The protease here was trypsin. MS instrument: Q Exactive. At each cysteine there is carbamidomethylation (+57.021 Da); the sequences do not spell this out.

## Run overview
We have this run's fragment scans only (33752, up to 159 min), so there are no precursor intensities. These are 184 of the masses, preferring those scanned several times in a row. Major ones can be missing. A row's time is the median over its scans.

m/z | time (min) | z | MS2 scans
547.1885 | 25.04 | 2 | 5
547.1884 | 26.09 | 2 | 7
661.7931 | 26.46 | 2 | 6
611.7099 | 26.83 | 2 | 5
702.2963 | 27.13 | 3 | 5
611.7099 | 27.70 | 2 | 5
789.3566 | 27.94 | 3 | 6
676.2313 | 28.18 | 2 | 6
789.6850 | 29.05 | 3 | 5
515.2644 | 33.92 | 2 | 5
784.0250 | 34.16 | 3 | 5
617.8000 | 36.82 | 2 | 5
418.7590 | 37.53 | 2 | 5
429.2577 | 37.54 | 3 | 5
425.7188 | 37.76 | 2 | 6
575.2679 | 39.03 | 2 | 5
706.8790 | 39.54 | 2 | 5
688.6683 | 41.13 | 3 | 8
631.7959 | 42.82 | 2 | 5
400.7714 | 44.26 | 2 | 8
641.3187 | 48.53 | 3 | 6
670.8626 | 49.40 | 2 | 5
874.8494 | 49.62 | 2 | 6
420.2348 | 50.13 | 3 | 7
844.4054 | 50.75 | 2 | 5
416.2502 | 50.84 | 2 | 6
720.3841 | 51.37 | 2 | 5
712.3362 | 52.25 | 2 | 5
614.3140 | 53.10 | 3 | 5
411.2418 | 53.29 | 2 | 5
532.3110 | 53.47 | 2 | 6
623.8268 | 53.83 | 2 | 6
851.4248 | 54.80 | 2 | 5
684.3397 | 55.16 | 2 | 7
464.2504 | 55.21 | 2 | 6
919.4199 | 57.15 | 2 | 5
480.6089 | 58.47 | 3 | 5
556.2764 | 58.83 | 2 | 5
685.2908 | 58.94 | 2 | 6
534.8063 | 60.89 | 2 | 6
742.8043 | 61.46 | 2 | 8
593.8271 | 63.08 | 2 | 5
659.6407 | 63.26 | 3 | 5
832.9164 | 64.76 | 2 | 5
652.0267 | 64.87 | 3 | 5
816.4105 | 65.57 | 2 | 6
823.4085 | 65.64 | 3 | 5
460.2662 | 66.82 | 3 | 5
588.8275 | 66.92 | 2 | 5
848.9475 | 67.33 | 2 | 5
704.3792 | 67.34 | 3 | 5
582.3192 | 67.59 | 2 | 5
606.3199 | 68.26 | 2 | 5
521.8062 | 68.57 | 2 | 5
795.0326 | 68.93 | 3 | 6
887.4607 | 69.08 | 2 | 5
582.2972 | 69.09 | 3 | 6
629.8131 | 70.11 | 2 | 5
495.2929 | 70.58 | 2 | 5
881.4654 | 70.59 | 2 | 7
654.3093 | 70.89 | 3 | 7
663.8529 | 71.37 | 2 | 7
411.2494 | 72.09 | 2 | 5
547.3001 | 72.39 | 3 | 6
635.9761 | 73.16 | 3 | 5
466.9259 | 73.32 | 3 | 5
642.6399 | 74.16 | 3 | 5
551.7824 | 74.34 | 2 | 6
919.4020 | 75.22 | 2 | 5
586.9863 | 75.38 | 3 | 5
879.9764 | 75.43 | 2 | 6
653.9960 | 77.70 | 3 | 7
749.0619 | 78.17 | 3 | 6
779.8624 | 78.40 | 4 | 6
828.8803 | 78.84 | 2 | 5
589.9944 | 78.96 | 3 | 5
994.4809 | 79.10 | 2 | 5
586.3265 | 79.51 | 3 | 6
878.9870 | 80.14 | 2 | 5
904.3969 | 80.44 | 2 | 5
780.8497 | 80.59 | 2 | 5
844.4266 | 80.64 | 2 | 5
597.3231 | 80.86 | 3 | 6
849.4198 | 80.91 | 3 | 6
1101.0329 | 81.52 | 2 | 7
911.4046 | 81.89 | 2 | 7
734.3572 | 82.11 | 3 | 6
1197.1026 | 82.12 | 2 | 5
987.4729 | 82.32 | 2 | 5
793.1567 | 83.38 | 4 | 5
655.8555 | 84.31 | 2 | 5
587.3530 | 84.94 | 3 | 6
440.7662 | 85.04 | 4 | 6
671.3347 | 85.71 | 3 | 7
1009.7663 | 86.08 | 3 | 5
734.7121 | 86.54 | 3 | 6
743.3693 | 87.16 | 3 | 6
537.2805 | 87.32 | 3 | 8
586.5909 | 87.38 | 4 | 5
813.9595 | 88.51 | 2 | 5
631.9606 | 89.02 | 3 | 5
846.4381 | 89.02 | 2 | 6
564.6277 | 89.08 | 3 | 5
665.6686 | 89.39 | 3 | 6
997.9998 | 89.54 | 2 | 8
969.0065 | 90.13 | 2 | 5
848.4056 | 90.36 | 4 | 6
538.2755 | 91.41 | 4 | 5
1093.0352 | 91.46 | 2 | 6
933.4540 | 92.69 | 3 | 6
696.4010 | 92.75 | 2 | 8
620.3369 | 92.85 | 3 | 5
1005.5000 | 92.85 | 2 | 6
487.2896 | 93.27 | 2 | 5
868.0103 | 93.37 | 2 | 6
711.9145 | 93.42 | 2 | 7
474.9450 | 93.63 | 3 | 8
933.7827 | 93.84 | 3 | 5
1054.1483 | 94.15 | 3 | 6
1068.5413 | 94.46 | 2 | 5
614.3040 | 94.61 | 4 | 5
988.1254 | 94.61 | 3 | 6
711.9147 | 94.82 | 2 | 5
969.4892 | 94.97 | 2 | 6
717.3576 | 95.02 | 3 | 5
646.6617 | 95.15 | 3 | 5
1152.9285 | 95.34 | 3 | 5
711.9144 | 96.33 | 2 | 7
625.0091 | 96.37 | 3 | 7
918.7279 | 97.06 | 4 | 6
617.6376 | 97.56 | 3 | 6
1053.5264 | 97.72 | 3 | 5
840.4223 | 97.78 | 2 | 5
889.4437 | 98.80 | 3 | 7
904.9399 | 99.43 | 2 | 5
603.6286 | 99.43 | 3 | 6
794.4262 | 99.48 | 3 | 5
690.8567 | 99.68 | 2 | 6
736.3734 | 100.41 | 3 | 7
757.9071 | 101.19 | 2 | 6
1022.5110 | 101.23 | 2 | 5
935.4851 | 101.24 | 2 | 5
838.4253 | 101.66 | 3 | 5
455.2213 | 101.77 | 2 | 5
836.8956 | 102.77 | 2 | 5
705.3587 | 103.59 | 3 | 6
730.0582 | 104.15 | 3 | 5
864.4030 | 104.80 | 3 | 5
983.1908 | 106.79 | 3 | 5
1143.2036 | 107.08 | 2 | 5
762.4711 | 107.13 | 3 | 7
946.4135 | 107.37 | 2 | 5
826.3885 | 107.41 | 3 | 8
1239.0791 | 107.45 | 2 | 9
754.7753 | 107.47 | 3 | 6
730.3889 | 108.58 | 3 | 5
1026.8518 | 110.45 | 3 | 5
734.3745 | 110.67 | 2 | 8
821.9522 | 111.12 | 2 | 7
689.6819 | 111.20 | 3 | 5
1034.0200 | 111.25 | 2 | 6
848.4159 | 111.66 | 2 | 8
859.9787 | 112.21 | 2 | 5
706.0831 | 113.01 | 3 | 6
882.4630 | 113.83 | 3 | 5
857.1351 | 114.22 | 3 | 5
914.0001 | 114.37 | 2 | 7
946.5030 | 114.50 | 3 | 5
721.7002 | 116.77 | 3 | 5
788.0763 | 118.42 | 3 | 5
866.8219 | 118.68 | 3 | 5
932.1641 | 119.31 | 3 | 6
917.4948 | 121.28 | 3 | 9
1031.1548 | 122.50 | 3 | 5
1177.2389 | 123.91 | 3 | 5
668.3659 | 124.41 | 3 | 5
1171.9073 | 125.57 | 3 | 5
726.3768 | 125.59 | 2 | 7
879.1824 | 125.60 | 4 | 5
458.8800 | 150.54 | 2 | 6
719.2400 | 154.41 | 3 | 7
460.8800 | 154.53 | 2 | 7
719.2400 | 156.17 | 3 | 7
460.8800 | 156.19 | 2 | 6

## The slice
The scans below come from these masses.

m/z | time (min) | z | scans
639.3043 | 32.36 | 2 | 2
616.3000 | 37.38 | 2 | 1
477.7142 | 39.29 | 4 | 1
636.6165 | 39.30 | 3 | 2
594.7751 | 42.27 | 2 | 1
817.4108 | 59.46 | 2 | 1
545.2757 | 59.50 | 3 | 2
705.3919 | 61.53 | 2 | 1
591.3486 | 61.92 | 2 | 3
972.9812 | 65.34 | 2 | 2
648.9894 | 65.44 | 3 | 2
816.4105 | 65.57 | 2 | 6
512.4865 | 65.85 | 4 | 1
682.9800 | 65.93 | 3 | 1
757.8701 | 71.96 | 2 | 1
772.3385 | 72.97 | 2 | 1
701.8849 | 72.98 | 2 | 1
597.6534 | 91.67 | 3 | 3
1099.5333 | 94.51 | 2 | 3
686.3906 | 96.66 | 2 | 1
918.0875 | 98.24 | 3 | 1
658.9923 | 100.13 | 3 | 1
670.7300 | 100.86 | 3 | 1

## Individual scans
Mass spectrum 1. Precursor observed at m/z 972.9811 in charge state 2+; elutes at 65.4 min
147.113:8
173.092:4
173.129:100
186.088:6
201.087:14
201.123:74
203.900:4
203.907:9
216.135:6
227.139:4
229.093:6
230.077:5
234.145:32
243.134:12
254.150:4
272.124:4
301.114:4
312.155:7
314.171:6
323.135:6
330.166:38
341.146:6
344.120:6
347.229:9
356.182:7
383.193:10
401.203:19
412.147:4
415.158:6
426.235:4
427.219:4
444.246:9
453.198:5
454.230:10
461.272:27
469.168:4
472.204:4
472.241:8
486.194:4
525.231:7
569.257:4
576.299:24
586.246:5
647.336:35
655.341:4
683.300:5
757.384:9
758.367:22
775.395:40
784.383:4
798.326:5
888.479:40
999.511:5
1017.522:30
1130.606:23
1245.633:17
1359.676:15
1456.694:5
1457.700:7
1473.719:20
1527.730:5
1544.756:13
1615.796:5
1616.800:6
Fragment annotation: 147.113 y1+ +K | 234.145 y2+ +S | 347.229 y3+ +L | 461.272 y4+ +N | 576.299 y5+ +D | 647.336 y6+ +A | 775.395 y7+ +Q | 888.479 y8+ +I | 1017.522 y9+ +E | 1130.606 y10+ +L | 1245.633 y11+ +D | 1359.676 y12+ +N | 1473.719 y13+ +N | 1544.756 y14+ +A | 1615.796 y15+ +A | 201.123 b2+ +SL | 330.166 b3+ +E | 401.203 b4+ +A | 472.241 b5+ +A | 216.135 y2-H2O+ | 444.246 y4-NH3+ | 757.384 y7-H2O+ | 758.367 y7-NH3+ | 999.511 y9-H2O+ | 1456.694 y13-NH3+ | 1527.730 y14-NH3+ | 312.155 b3-H2O+ | 383.193 b4-H2O+ | 454.230 b5-H2O+ | 569.257 b6-NH3+ | 683.300 b7-NH3+ | 798.326 b8-NH3+ | 173.129 a2+ | 173.092 EA-CO internal | 186.088 AN internal | 201.087 EA internal | 229.093 NN internal | 230.077 ND internal | 243.134 LE internal | 272.124 EAA internal | 301.114 ADN internal | 314.171 LEA internal | 344.120 NND internal | 415.158 ANND internal | 472.204 NDLE internal | 1457.700 y13-NH3+ isotope | 1616.800 y15+ isotope
Match: SLEAANNDLEIQADNLSK
Chance of being right: 0.99

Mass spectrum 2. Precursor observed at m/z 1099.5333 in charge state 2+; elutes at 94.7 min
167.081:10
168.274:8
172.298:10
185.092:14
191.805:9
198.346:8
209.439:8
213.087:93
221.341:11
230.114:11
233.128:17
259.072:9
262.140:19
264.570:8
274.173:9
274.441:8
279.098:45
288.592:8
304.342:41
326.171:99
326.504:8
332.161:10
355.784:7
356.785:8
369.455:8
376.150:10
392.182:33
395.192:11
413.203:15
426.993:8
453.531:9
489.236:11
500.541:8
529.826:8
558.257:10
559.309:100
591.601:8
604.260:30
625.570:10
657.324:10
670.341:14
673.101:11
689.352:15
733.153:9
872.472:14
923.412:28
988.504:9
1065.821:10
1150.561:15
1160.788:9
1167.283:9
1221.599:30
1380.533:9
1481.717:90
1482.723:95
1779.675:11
Fragment annotation: 262.140 y2+ +DK | 559.309 y5+ +PSI | 872.472 y8+ +ALE | 1150.561 y10+ +YD | 1221.599 y11+ +A | 1481.717 y13+ +PY | 279.098 b2+ +YD | 392.182 b3+ +L | 489.236 b4+ +P | 604.260 b5+ +D | 670.341 y6-H2O+ | 326.171 DLP internal | 332.161 PYA internal | 413.203 PSID internal | 657.324 PDLPYA internal | 1482.723 y13+ isotope
Match: YDLPDLPYAYDALEPSIDK
Chance of being right: 0.99

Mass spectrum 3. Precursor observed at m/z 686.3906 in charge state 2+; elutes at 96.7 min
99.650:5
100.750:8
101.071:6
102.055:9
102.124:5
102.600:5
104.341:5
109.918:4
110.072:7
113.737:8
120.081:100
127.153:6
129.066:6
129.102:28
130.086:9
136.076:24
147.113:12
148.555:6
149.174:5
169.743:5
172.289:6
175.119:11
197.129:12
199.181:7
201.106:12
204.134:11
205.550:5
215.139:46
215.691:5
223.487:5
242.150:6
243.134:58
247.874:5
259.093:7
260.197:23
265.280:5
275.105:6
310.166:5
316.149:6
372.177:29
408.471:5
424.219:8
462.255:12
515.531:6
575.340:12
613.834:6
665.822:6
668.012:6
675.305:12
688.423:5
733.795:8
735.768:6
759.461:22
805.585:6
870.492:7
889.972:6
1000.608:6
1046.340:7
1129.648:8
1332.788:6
Fragment annotation: 147.113 y1+ +K | 260.197 y2+ +L | 462.255 y4+ +SD | 575.340 y5+ +L | 688.423 y6+ +I | 759.461 y7+ +A | 1000.608 y9+ +LQ | 1129.648 y10+ +E | 243.134 b2+ +IE | 372.177 b3+ +E | 129.102 y1-H2O+ | 130.086 y1-NH3+ | 870.492 y8-NH3+ | 215.139 a2+ | 316.149 LSD internal | 101.071 Imm-Q | 102.055 Imm-E
Match: IEELQAILSDLK
Chance of being right: 0.99

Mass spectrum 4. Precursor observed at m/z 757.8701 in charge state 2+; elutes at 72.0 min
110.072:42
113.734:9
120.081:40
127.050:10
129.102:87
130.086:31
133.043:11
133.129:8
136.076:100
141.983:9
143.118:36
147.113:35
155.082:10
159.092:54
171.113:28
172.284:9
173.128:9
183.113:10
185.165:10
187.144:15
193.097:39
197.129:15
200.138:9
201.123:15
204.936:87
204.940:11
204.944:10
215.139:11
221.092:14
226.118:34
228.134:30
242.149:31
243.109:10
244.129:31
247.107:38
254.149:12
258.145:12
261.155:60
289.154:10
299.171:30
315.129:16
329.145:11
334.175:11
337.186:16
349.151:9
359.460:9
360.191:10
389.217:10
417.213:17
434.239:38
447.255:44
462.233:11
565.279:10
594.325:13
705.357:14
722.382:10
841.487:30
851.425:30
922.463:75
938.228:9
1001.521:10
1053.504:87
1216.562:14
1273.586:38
Fragment annotation: 147.113 y1+ +K | 261.155 y2+ +N | 447.255 y4+ +SV | 594.325 y5+ +F | 722.382 y6+ +Q | 851.425 y7+ +E | 922.463 y8+ +A | 1053.504 y9+ +M | 1216.562 y10+ +Y | 1273.586 y11+ +G | 242.149 b3+ +AGL | 299.171 b4+ +G | 462.233 b5+ +Y | 129.102 y1-H2O+ | 130.086 y1-NH3+ | 244.129 y2-NH3+ | 705.357 y6-NH3+ | 417.213 y7-H2O++ | 434.239 a5+ | 143.118 GL-CO internal | 171.113 GL internal | 193.097 GY-CO internal | 221.092 GY internal | 228.134 GLG internal | 329.145 AEQ internal | 334.175 LGY internal | 120.081 Imm-F | 136.076 Imm-Y
Match: AGLGYMAEQFSVNK
Chance of being right: 0.99

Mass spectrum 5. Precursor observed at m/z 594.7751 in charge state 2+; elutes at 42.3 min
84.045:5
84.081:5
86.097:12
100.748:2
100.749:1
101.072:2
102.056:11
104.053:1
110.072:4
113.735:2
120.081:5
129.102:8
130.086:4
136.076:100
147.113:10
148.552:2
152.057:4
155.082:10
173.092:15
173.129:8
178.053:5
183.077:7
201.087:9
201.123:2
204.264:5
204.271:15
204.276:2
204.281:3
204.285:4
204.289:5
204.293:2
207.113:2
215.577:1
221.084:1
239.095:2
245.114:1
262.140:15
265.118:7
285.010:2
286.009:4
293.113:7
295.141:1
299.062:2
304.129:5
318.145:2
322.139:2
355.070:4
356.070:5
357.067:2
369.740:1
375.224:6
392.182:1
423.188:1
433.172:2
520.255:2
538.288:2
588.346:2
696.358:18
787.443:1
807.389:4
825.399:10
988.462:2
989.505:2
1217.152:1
Fragment annotation: 147.113 y1+ +K | 262.140 y2+ +D | 375.224 y3+ +I | 538.288 y4+ +Y | 696.358 y6+ +GT | 825.399 y7+ +E | 988.462 y8+ +Y | 201.087 b2+ +EA | 129.102 y1-H2O+ | 130.086 y1-NH3+ | 245.114 y2-NH3+ | 807.389 y7-H2O+ | 183.077 b2-H2O+ | 102.056 a1+ | 173.092 a2+ | 265.118 TY internal | 293.113 YE internal | 304.129 GTY-H2O internal | 322.139 GTY internal | 392.182 YID internal | 84.045 Imm-E-H2O | 84.081 Imm-K-NH3 | 86.097 Imm-L/I | 136.076 Imm-Y
Match: EAYEGTYIDK
Chance of being right: 0.99

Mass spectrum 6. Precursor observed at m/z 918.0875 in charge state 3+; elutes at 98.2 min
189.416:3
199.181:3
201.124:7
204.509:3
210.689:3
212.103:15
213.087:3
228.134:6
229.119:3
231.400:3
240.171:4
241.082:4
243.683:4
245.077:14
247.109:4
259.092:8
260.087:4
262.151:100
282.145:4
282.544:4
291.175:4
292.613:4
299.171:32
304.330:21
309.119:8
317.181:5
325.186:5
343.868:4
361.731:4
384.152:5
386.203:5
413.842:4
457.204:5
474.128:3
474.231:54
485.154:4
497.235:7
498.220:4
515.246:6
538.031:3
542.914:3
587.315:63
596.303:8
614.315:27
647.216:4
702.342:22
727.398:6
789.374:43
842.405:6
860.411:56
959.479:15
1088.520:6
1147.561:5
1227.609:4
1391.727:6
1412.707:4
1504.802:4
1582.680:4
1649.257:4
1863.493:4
Fragment annotation: 262.151 y2+ +SR | 474.231 y4+ +PD | 587.315 y5+ +L | 702.342 y6+ +D | 789.374 y7+ +S | 860.411 y8+ +A | 959.479 y9+ +V | 1088.520 y10+ +E | 299.171 b3+ +NAL | 386.203 b4+ +S | 515.246 b5+ +E | 614.315 b6+ +V | 727.398 b7+ +L | 1147.561 b10+ +EQY | 457.204 y4-NH3+ | 842.405 y8-H2O+ | 282.145 b3-NH3+ | 497.235 b5-H2O+ | 498.220 b5-NH3+ | 596.303 b6-H2O+ | 201.124 LS internal | 213.087 PD internal | 229.119 EV internal | 241.082 EE-H2O internal | 245.077 DE internal | 259.092 EE internal | 260.087 GSD internal
Match: NALSEVLEQYGSDEEEVASDLPDSR
Chance of being right: 0.98

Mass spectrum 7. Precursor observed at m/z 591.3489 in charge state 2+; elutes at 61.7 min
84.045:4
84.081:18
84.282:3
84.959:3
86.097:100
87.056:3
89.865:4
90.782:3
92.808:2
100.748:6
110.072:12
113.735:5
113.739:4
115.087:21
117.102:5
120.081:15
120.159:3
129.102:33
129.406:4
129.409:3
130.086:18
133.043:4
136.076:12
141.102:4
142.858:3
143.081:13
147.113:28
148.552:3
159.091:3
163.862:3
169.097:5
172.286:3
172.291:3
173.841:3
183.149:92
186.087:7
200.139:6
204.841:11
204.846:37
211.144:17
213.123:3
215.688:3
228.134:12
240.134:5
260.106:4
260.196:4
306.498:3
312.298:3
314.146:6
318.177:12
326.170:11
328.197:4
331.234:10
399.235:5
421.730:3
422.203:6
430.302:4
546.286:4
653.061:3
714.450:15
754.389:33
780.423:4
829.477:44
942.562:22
Fragment annotation: no ion series assigned
Match: no peptide assigned

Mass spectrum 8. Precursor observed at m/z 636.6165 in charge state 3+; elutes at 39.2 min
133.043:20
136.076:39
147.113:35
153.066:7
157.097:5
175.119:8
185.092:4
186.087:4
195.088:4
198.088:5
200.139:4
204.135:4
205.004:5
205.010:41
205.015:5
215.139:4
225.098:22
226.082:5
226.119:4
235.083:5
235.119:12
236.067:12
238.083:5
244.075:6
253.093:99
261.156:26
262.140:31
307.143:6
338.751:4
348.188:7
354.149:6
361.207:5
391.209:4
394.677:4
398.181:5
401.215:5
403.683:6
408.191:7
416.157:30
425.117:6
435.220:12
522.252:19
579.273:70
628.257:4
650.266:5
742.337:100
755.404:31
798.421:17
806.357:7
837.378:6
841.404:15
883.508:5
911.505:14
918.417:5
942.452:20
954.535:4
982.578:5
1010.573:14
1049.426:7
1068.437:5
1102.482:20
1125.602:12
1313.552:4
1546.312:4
Fragment annotation: 147.113 y1+ +K | 204.135 y2+ +G | 261.156 y3+ +G | 348.188 y4+ +S | 435.220 y5+ +S | 522.252 y6+ +S | 579.273 y7+ +G | 742.337 y8+ +Y | 841.404 y9+ +V | 942.452 y10+ +T | 1102.482 y11+ +C | 253.093 b2+ +DH | 416.157 b3+ +Y | 650.266 b5+ +PH | 354.149 b6++ +G | 806.357 b7+ +V | 403.683 b7++ | 235.083 b2-H2O+ | 394.677 b7-H2O++ | 1049.426 b9-H2O+ | 225.098 a2+ | 157.097 GV internal | 195.088 HG internal | 235.119 PH internal | 391.209 PHGV internal | 398.181 HYP internal | 133.043 Imm-C(cam) | 136.076 Imm-Y
Match: DHYPHGVCTVYGSSSGGK
Chance of being right: 0.99

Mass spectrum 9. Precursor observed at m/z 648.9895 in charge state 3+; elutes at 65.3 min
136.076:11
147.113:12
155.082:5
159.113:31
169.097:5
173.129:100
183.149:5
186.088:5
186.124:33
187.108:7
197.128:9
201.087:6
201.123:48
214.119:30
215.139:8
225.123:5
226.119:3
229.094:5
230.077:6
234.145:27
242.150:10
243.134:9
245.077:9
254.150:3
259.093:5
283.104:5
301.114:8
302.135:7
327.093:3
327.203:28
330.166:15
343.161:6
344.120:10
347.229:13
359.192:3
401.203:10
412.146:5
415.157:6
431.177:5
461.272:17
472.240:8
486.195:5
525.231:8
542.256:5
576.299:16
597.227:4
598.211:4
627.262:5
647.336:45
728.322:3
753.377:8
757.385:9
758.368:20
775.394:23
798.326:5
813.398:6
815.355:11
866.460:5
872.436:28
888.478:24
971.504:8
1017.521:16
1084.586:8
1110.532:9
The same neutral mass as scan 1, at another charge and at about the same time. The peaks in common include that scan's y2+, y3+, y4+, y5+, y6+, y7+, y8+ and y9+.
Fragment annotation: 147.113 y1+ +K | 234.145 y2+ +S | 347.229 y3+ +L | 461.272 y4+ +N | 576.299 y5+ +D | 647.336 y6+ +A | 775.394 y7+ +Q | 888.478 y8+ +I | 1017.521 y9+ +E | 201.123 b2+ +SL | 330.166 b3+ +E | 401.203 b4+ +A | 472.240 b5+ +A | 815.355 b8+ +NND | 757.385 y7-H2O+ | 758.368 y7-NH3+ | 798.326 b8-NH3+ | 173.129 a2+ | 186.088 AN internal | 201.087 EA internal | 215.139 LE-CO internal | 225.123 LE-H2O internal | 229.094 NN internal | 230.077 ND internal | 242.150 IQ internal | 243.134 LE internal | 301.114 ADN internal | 343.161 NDL internal | 344.120 NND internal | 415.157 ANND internal
Match: SLEAANNDLEIQADNLSK
Chance of being right: 0.99

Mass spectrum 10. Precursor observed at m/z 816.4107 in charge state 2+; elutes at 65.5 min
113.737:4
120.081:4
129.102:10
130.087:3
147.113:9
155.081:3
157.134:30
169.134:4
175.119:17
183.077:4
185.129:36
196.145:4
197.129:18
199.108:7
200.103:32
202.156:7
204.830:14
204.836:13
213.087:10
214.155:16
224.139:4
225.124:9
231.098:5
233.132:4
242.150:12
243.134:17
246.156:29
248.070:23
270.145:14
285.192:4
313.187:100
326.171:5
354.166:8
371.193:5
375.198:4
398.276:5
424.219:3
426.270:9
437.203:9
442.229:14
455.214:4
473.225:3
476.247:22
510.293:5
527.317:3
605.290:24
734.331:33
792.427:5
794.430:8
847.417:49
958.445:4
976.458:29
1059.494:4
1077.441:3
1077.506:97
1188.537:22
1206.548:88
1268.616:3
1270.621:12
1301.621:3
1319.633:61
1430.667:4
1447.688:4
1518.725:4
Fragment annotation: 175.119 y1+ +R | 246.156 y2+ +A | 375.198 y3+ +E | 476.247 y4+ +T | 605.290 y5+ +E | 734.331 y6+ +E | 847.417 y7+ +L | 976.458 y8+ +E | 1077.506 y9+ +T | 1206.548 y10+ +E | 1319.633 y11+ +L | 1447.688 y12+ +Q | 1518.725 y13+ +A | 185.129 b2+ +IA | 313.187 b3+ +Q | 426.270 b4+ +L | 958.445 y8-H2O+ | 1059.494 y9-H2O+ | 1188.537 y10-H2O+ | 1301.621 y11-H2O+ | 1430.667 y12-NH3+ | 157.134 a2+ | 285.192 a3+ | 398.276 a4+ | 200.103 AQ internal | 213.087 ET-H2O internal | 214.155 QL-CO internal | 225.124 LE-H2O internal | 231.098 ET internal | 242.150 QL internal | 243.134 LE internal | 371.193 QLE internal | 442.229 AQLE internal | 473.225 LETE internal
Match: IAQLETELEETEAR
Chance of being right: 0.99

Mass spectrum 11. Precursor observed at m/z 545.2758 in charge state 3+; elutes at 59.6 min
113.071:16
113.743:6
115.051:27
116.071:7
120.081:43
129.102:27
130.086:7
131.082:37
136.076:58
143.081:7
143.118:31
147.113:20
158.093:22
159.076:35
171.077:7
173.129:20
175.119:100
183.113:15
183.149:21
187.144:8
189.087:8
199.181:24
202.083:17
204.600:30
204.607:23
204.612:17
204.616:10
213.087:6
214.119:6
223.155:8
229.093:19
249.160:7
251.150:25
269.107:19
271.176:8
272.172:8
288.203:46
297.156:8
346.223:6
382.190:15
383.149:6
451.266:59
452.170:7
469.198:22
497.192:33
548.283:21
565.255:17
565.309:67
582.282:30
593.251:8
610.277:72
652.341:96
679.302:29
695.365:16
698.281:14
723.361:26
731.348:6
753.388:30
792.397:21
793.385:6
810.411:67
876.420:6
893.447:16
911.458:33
Fragment annotation: 175.119 y1+ +R | 288.203 y2+ +L | 451.266 y3+ +Y | 565.309 y4+ +N | 652.341 y5+ +S | 753.388 y6+ +T | 810.411 y7+ +G | 911.458 y8+ +T | 115.051 b2+ +GG | 229.093 b3+ +N | 497.192 b5+ +MH | 610.277 b6+ +L | 723.361 b7+ +I | 158.093 y1-NH3+ | 271.176 y2-NH3+ | 548.283 y4-NH3+ | 792.397 y7-H2O+ | 793.385 y7-NH3+ | 893.447 y8-H2O+ | 593.251 b6-NH3+ | 469.198 a5+ | 582.282 a6+ | 695.365 a7+ | 131.082 TG-CO internal | 159.076 TG internal | 171.077 TS-H2O internal | 189.087 TS internal | 202.083 SN internal | 223.155 HL-CO internal | 251.150 HL internal | 269.107 MH internal | 382.190 MHL internal | 383.149 NMH internal | 136.076 Imm-Y
Match: GGNMHLITGTSNYLR
Chance of being right: 0.99

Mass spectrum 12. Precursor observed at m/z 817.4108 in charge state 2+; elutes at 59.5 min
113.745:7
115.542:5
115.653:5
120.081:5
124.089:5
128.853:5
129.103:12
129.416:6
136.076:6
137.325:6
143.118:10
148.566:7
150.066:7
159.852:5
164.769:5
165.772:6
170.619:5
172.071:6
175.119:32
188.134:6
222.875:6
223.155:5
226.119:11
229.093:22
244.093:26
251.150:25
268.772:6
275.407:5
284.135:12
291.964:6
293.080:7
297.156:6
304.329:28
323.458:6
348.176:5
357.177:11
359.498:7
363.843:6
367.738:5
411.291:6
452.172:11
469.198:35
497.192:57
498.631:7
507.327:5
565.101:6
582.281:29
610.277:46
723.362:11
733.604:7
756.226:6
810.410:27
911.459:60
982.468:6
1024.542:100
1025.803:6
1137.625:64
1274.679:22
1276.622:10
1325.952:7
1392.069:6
The same neutral mass as scan 11, in a different charge state and at about the same time. The peaks in common include scan 11's b3+, b5+, b6+, b7+, y1+, y7+ and y8+.
Fragment annotation: 175.119 y1+ +R | 810.410 y7+ | 911.459 y8+ +T | 1024.542 y9+ +I | 1137.625 y10+ +L | 1274.679 y11+ +H | 229.093 b3+ +GGN | 497.192 b5+ +MH | 610.277 b6+ +L | 723.362 b7+ +I | 982.468 b10+ +TGT | 469.198 a5+ | 582.281 a6+ | 172.071 GN internal | 223.155 HL-CO internal | 251.150 HL internal | 136.076 Imm-Y
Match: GGNMHLITGTSNYLR
Chance of being right: 0.99

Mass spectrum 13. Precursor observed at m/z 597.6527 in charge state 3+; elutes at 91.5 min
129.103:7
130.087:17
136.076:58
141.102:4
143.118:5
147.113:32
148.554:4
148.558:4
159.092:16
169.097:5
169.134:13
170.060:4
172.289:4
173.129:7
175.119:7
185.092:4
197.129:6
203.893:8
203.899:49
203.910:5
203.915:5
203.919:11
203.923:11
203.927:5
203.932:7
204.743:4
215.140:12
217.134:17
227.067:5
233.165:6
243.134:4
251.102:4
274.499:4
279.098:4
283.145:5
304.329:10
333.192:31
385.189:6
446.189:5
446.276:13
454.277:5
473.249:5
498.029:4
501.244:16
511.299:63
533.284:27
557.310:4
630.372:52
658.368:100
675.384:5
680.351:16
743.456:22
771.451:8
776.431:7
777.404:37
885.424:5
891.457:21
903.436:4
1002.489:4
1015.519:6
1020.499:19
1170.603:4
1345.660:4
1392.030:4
Fragment annotation: 147.113 y1+ +K | 333.192 y2+ +W | 446.276 y3+ +I | 675.384 y5+ +TQ | 776.431 y6+ +T | 891.457 y7+ +D | 1020.499 y8+ +E | 454.277 b4+ | 511.299 b5+ +G | 658.368 b6+ +F | 771.451 b7+ +L | 1015.519 b9+ +ED | 129.103 y1-H2O+ | 130.087 y1-NH3+ | 557.310 y4-NH3+ | 1002.489 y8-H2O+ | 630.372 a6+ | 743.456 a7+ | 185.092 SP internal | 215.140 LE-CO internal | 243.134 LE internal | 446.189 DTTQ internal | 159.092 Imm-W
Match: RSPLGFLEDTTQIWK
Chance of being right: 0.99

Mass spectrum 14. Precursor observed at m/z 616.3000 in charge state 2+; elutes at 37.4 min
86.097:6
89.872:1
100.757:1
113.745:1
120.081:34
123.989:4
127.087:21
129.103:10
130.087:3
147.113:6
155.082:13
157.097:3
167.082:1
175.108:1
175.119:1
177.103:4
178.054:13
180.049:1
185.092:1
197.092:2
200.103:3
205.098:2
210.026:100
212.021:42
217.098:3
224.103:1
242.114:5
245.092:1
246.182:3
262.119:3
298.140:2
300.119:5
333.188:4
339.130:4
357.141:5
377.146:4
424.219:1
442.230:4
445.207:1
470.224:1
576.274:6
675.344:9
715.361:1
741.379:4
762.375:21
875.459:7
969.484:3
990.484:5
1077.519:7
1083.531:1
Fragment annotation: 175.119 y1+ +R | 333.188 y3+ +GT | 576.274 y5+ +NE | 675.344 y6+ +V | 762.375 y7+ +S | 875.459 y8+ +L | 990.484 y9+ +D | 1077.519 y10+ +S | 155.082 b2+ +GP | 242.114 b3+ +S | 357.141 b4+ +D | 470.224 b5+ +L | 445.207 y4-NH3+ | 224.103 b3-H2O+ | 339.130 b4-H2O+ | 127.087 a2+ | 442.230 a5+ | 300.119 PSD internal | 86.097 Imm-L/I
Match: GPSDLSVNEGTR
Chance of being right: 0.99

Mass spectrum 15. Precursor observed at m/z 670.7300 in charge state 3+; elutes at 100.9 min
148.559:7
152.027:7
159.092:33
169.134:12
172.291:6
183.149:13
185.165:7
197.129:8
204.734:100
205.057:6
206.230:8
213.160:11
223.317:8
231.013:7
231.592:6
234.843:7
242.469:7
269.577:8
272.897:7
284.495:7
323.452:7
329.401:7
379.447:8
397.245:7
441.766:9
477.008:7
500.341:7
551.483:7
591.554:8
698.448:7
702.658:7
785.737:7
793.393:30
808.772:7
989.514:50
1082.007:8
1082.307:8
Fragment annotation: 793.393 y7+ | 989.514 y9+ +PV | 213.160 b2+ +VL | 698.448 b7+ | 185.165 a2+ | 397.245 IPVS internal
Match: VLLSTLAIPIPVSLSETEK
Chance of being right: 0.60
Other possibilities: another sequence or form (0.40)

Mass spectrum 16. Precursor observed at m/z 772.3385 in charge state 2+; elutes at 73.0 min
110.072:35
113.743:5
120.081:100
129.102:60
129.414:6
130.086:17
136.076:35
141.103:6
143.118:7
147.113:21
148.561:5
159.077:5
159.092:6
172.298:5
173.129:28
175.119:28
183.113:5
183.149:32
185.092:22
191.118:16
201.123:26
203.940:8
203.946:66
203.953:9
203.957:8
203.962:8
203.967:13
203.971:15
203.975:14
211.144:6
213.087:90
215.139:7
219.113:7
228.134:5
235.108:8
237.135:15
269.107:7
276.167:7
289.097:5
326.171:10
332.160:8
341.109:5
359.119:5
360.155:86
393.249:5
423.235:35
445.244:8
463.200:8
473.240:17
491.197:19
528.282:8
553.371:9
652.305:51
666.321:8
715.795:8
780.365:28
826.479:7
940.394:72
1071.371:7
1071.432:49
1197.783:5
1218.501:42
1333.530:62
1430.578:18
Fragment annotation: 175.119 y1+ +R | 276.167 y2+ +T | 423.235 y3+ +F | 652.305 y6+ +GGD | 780.365 y7+ +Q | 940.394 y8+ +C | 1071.432 y9+ +M | 1218.501 y10+ +F | 1333.530 y11+ +D | 1430.578 y12+ +P | 715.795 y12++ | 211.144 b2+ +IP | 326.171 b3+ +D | 473.240 b4+ +F | 183.149 a2+ | 445.244 a4+ | 185.092 PD-CO internal | 213.087 PD internal | 289.097 CQ internal | 360.155 PDF internal | 491.197 PDFM internal | 120.081 Imm-F
Match: IPDFMCQGGDFTR
Chance of being right: 0.99

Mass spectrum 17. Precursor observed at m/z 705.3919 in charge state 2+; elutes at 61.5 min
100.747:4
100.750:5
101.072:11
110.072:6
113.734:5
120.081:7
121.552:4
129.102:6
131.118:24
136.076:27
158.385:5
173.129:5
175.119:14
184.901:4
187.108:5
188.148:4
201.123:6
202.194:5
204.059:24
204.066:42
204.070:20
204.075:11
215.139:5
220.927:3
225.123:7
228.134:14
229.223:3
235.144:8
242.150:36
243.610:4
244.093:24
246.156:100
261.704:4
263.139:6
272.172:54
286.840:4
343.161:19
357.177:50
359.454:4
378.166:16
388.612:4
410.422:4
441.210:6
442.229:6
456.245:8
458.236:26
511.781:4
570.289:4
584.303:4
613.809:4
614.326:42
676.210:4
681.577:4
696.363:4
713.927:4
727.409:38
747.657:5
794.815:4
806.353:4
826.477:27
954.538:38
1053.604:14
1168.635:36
Fragment annotation: 175.119 y1+ +R | 246.156 y2+ +A | 458.236 y4+ +PD | 614.326 y6+ +GV | 727.409 y7+ +I | 826.477 y8+ +V | 954.538 y9+ +Q | 1053.604 y10+ +V | 1168.635 y11+ +D | 242.150 b2+ +IQ | 357.177 b3+ +D | 456.245 b4+ +V | 584.303 b5+ +Q | 441.210 y4-NH3+ | 225.123 b2-NH3+ | 228.134 VQ internal | 244.093 QD internal | 343.161 QDV internal | 442.229 DVQV internal | 101.072 Imm-Q
Match: IQDVQVIGVPDAR
Chance of being right: 0.99

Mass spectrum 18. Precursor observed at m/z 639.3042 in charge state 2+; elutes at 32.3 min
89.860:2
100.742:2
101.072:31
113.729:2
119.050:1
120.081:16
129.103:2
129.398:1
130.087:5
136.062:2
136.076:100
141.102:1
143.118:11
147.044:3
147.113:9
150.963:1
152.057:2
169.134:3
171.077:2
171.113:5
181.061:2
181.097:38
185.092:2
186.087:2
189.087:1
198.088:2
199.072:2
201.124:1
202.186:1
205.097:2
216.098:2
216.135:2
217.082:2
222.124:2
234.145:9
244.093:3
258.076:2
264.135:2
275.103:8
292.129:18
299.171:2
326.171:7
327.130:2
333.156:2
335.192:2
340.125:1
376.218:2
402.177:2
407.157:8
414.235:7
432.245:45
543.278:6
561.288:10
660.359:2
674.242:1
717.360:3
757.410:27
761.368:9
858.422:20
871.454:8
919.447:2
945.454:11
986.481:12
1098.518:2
Fragment annotation: 147.113 y1+ +K | 234.145 y2+ +S | 335.192 y3+ +T | 432.245 y4+ +P | 561.288 y5+ +E | 660.359 y6+ +V | 757.410 y7+ +P | 871.454 y8+ +N | 986.481 y9+ +D | 292.129 b2+ +YQ | 407.157 b3+ +D | 129.103 y1-H2O+ | 130.087 y1-NH3+ | 216.135 y2-H2O+ | 414.235 y4-H2O+ | 543.278 y5-H2O+ | 275.103 b2-NH3+ | 264.135 a2+ | 171.077 TS-H2O internal | 189.087 TS internal | 216.098 QD-CO internal | 244.093 QD internal | 326.171 PVE internal | 327.130 DNP internal | 101.072 Imm-Q | 136.076 Imm-Y
Match: YQDNPVEPTSK
Chance of being right: 0.99

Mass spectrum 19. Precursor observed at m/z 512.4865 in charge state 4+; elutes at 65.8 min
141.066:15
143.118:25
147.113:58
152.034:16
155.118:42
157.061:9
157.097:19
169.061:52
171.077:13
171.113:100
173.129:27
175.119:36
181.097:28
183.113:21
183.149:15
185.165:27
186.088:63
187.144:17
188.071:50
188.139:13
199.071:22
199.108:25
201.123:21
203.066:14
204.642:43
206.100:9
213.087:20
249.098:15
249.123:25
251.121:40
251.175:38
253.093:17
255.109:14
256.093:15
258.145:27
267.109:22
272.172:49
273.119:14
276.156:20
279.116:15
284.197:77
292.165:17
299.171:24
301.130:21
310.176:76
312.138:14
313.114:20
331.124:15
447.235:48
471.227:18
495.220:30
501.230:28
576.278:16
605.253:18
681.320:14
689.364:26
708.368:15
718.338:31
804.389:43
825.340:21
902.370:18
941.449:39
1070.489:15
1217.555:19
Fragment annotation: 147.113 y1+ +K | 310.176 y2+ +Y | 447.235 y3+ +H | 576.278 y4+ +E | 689.364 y5+ +L | 804.389 y6+ +D | 941.449 y7+ +H | 471.227 y7++ | 1070.489 y8+ +E | 1217.555 y9+ +F | 171.113 b2+ +LG | 299.171 b3+ +Q | 501.230 b5+ +SD | 292.165 y2-H2O+ | 681.320 b7-H2O+ | 143.118 a2+ | 255.109 GQS-H2O internal | 273.119 GQS internal | 313.114 QSD-H2O internal | 331.124 QSD internal | 495.220 EHDL internal
Match: LGQSDPTMFEHDLEHYK
Chance of being right: 0.99

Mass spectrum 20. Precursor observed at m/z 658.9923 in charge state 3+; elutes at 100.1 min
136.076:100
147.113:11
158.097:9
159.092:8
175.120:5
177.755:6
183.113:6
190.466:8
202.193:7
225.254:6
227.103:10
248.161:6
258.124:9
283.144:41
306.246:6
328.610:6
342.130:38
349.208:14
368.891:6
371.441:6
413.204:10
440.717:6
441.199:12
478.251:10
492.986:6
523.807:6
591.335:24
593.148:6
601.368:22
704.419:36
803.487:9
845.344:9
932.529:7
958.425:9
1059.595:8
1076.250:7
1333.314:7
Fragment annotation: 147.113 y1+ +K | 248.161 y2+ +T | 349.208 y3+ +T | 478.251 y4+ +E | 591.335 y5+ +L | 704.419 y6+ +I | 803.487 y7+ +V | 932.529 y8+ +E | 283.144 a2+ | 227.103 PE internal | 342.130 PED internal | 441.199 PEDV internal | 136.076 Imm-Y
Match: FYPEDVYEEVILETTK
Chance of being right: 0.99

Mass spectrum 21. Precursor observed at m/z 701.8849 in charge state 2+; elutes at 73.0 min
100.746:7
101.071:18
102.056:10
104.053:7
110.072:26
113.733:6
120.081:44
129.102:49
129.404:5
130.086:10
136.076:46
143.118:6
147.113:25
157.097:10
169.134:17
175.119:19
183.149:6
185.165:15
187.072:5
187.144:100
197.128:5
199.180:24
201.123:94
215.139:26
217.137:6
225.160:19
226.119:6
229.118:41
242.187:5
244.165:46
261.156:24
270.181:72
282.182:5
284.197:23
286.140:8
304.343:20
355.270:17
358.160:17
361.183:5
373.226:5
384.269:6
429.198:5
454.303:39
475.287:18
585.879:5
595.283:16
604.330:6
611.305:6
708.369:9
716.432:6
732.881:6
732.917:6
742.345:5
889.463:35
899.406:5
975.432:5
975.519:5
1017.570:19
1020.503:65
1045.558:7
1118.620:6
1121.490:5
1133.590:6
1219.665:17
Fragment annotation: 147.113 y1+ +K | 261.156 y2+ +N | 475.287 y4+ +TI | 604.330 y5+ +E | 889.463 y8+ +GEV | 1020.503 y9+ +M | 1133.590 y10+ +I | 157.097 b2+ +VG | 270.181 b3+ +L | 130.086 y1-NH3+ | 129.102 a2+ | 242.187 a3+ | 284.197 GLI internal | 286.140 GEV internal | 358.160 EVE internal | 102.056 Imm-E | 104.053 Imm-M
Match: VGLIMGEVETINK
Chance of being right: 0.99

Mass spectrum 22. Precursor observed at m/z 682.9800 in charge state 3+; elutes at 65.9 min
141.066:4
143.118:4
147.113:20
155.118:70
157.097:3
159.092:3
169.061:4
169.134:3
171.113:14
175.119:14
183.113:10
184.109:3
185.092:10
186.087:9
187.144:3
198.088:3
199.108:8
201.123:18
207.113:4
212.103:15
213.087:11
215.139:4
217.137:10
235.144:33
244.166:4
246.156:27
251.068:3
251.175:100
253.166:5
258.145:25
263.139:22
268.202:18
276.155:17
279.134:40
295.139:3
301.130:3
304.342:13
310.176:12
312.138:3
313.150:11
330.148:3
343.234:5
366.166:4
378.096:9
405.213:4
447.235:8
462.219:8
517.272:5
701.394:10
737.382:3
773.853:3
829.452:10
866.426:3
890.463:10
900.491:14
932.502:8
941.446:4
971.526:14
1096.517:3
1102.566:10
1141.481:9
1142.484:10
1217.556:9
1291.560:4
The same neutral mass as scan 19, at another charge and at about the same time. The peaks in common include that scan's b2+, y1+, y2+, y3+, y7+ and y9+.
Fragment annotation: 147.113 y1+ +K | 310.176 y2+ +Y | 447.235 y3+ +H | 941.446 y7+ | 1217.556 y9+ +FE | 773.853 y12++ +PTM | 171.113 b2+ +LG | 462.219 y7-H2O++ | 143.118 a2+
Match: LGQSDPTMFEHDLEHYK
Chance of being right: 0.90

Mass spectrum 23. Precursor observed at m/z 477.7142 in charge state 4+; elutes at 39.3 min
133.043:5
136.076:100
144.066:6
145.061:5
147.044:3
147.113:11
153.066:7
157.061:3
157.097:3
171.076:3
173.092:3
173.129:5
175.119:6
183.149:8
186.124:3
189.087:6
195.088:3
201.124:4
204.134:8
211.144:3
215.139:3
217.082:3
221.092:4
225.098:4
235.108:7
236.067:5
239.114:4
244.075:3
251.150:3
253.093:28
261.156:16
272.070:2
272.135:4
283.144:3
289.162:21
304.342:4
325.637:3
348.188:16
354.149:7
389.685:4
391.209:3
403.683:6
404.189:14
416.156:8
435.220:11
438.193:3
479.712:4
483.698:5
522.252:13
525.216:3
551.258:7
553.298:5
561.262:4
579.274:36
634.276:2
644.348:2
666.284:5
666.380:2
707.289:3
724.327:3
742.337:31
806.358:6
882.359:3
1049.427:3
Same neutral mass as scan 8, at another charge and at about the same time. Shared peaks include scan 8's y1+, y2+, y3+, y4+, y5+, y6+, y7+ and y8+.
Fragment annotation: 147.113 y1+ +K | 204.134 y2+ +G | 261.156 y3+ +G | 348.188 y4+ +S | 435.220 y5+ +S | 522.252 y6+ +S | 579.274 y7+ +G | 742.337 y8+ +Y | 253.093 b2+ +DH | 416.156 b3+ +Y | 325.637 b5++ +PH | 707.289 b6+ +G | 354.149 b6++ | 806.358 b7+ +V | 403.683 b7++ | 483.698 b8++ +C | 186.124 y2-H2O+ | 561.262 y7-H2O+ | 724.327 y8-H2O+ | 1049.427 b9-H2O+ | 525.216 b9-H2O++ | 225.098 a2+ | 145.061 GS internal | 157.097 GV internal | 173.129 TV-CO internal | 195.088 HG internal | 201.124 TV internal | 221.092 YG internal | 391.209 PHGV internal | 133.043 Imm-C(cam) | 136.076 Imm-Y
Match: DHYPHGVCTVYGSSSGGK
Chance of being right: 0.99

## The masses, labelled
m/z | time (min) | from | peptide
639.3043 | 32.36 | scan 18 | YQDNPVEPTSK
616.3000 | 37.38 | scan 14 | GPSDLSVNEGTR
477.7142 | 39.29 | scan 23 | DHYPHGVCTVYGSSSGGK
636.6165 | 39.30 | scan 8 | DHYPHGVCTVYGSSSGGK
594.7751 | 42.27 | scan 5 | EAYEGTYIDK
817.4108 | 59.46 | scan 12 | GGNMHLITGTSNYLR
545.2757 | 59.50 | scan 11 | GGNMHLITGTSNYLR
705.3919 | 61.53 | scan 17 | IQDVQVIGVPDAR
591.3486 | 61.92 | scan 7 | unassigned
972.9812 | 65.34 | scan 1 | SLEAANNDLEIQADNLSK
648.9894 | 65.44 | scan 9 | SLEAANNDLEIQADNLSK
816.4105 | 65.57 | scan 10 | IAQLETELEETEAR
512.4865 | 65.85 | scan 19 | LGQSDPTMFEHDLEHYK
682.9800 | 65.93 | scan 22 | LGQSDPTMFEHDLEHYK
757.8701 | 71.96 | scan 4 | AGLGYMAEQFSVNK
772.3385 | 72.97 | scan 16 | IPDFMCQGGDFTR
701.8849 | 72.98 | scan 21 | VGLIMGEVETINK
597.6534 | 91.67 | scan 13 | RSPLGFLEDTTQIWK
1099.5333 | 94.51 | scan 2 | YDLPDLPYAYDALEPSIDK
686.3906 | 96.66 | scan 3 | IEELQAILSDLK
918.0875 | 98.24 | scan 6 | NALSEVLEQYGSDEEEVASDLPDSR
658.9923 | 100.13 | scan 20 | FYPEDVYEEVILETTK
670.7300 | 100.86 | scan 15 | VLLSTLAIPIPVSLSETEK (uncertain)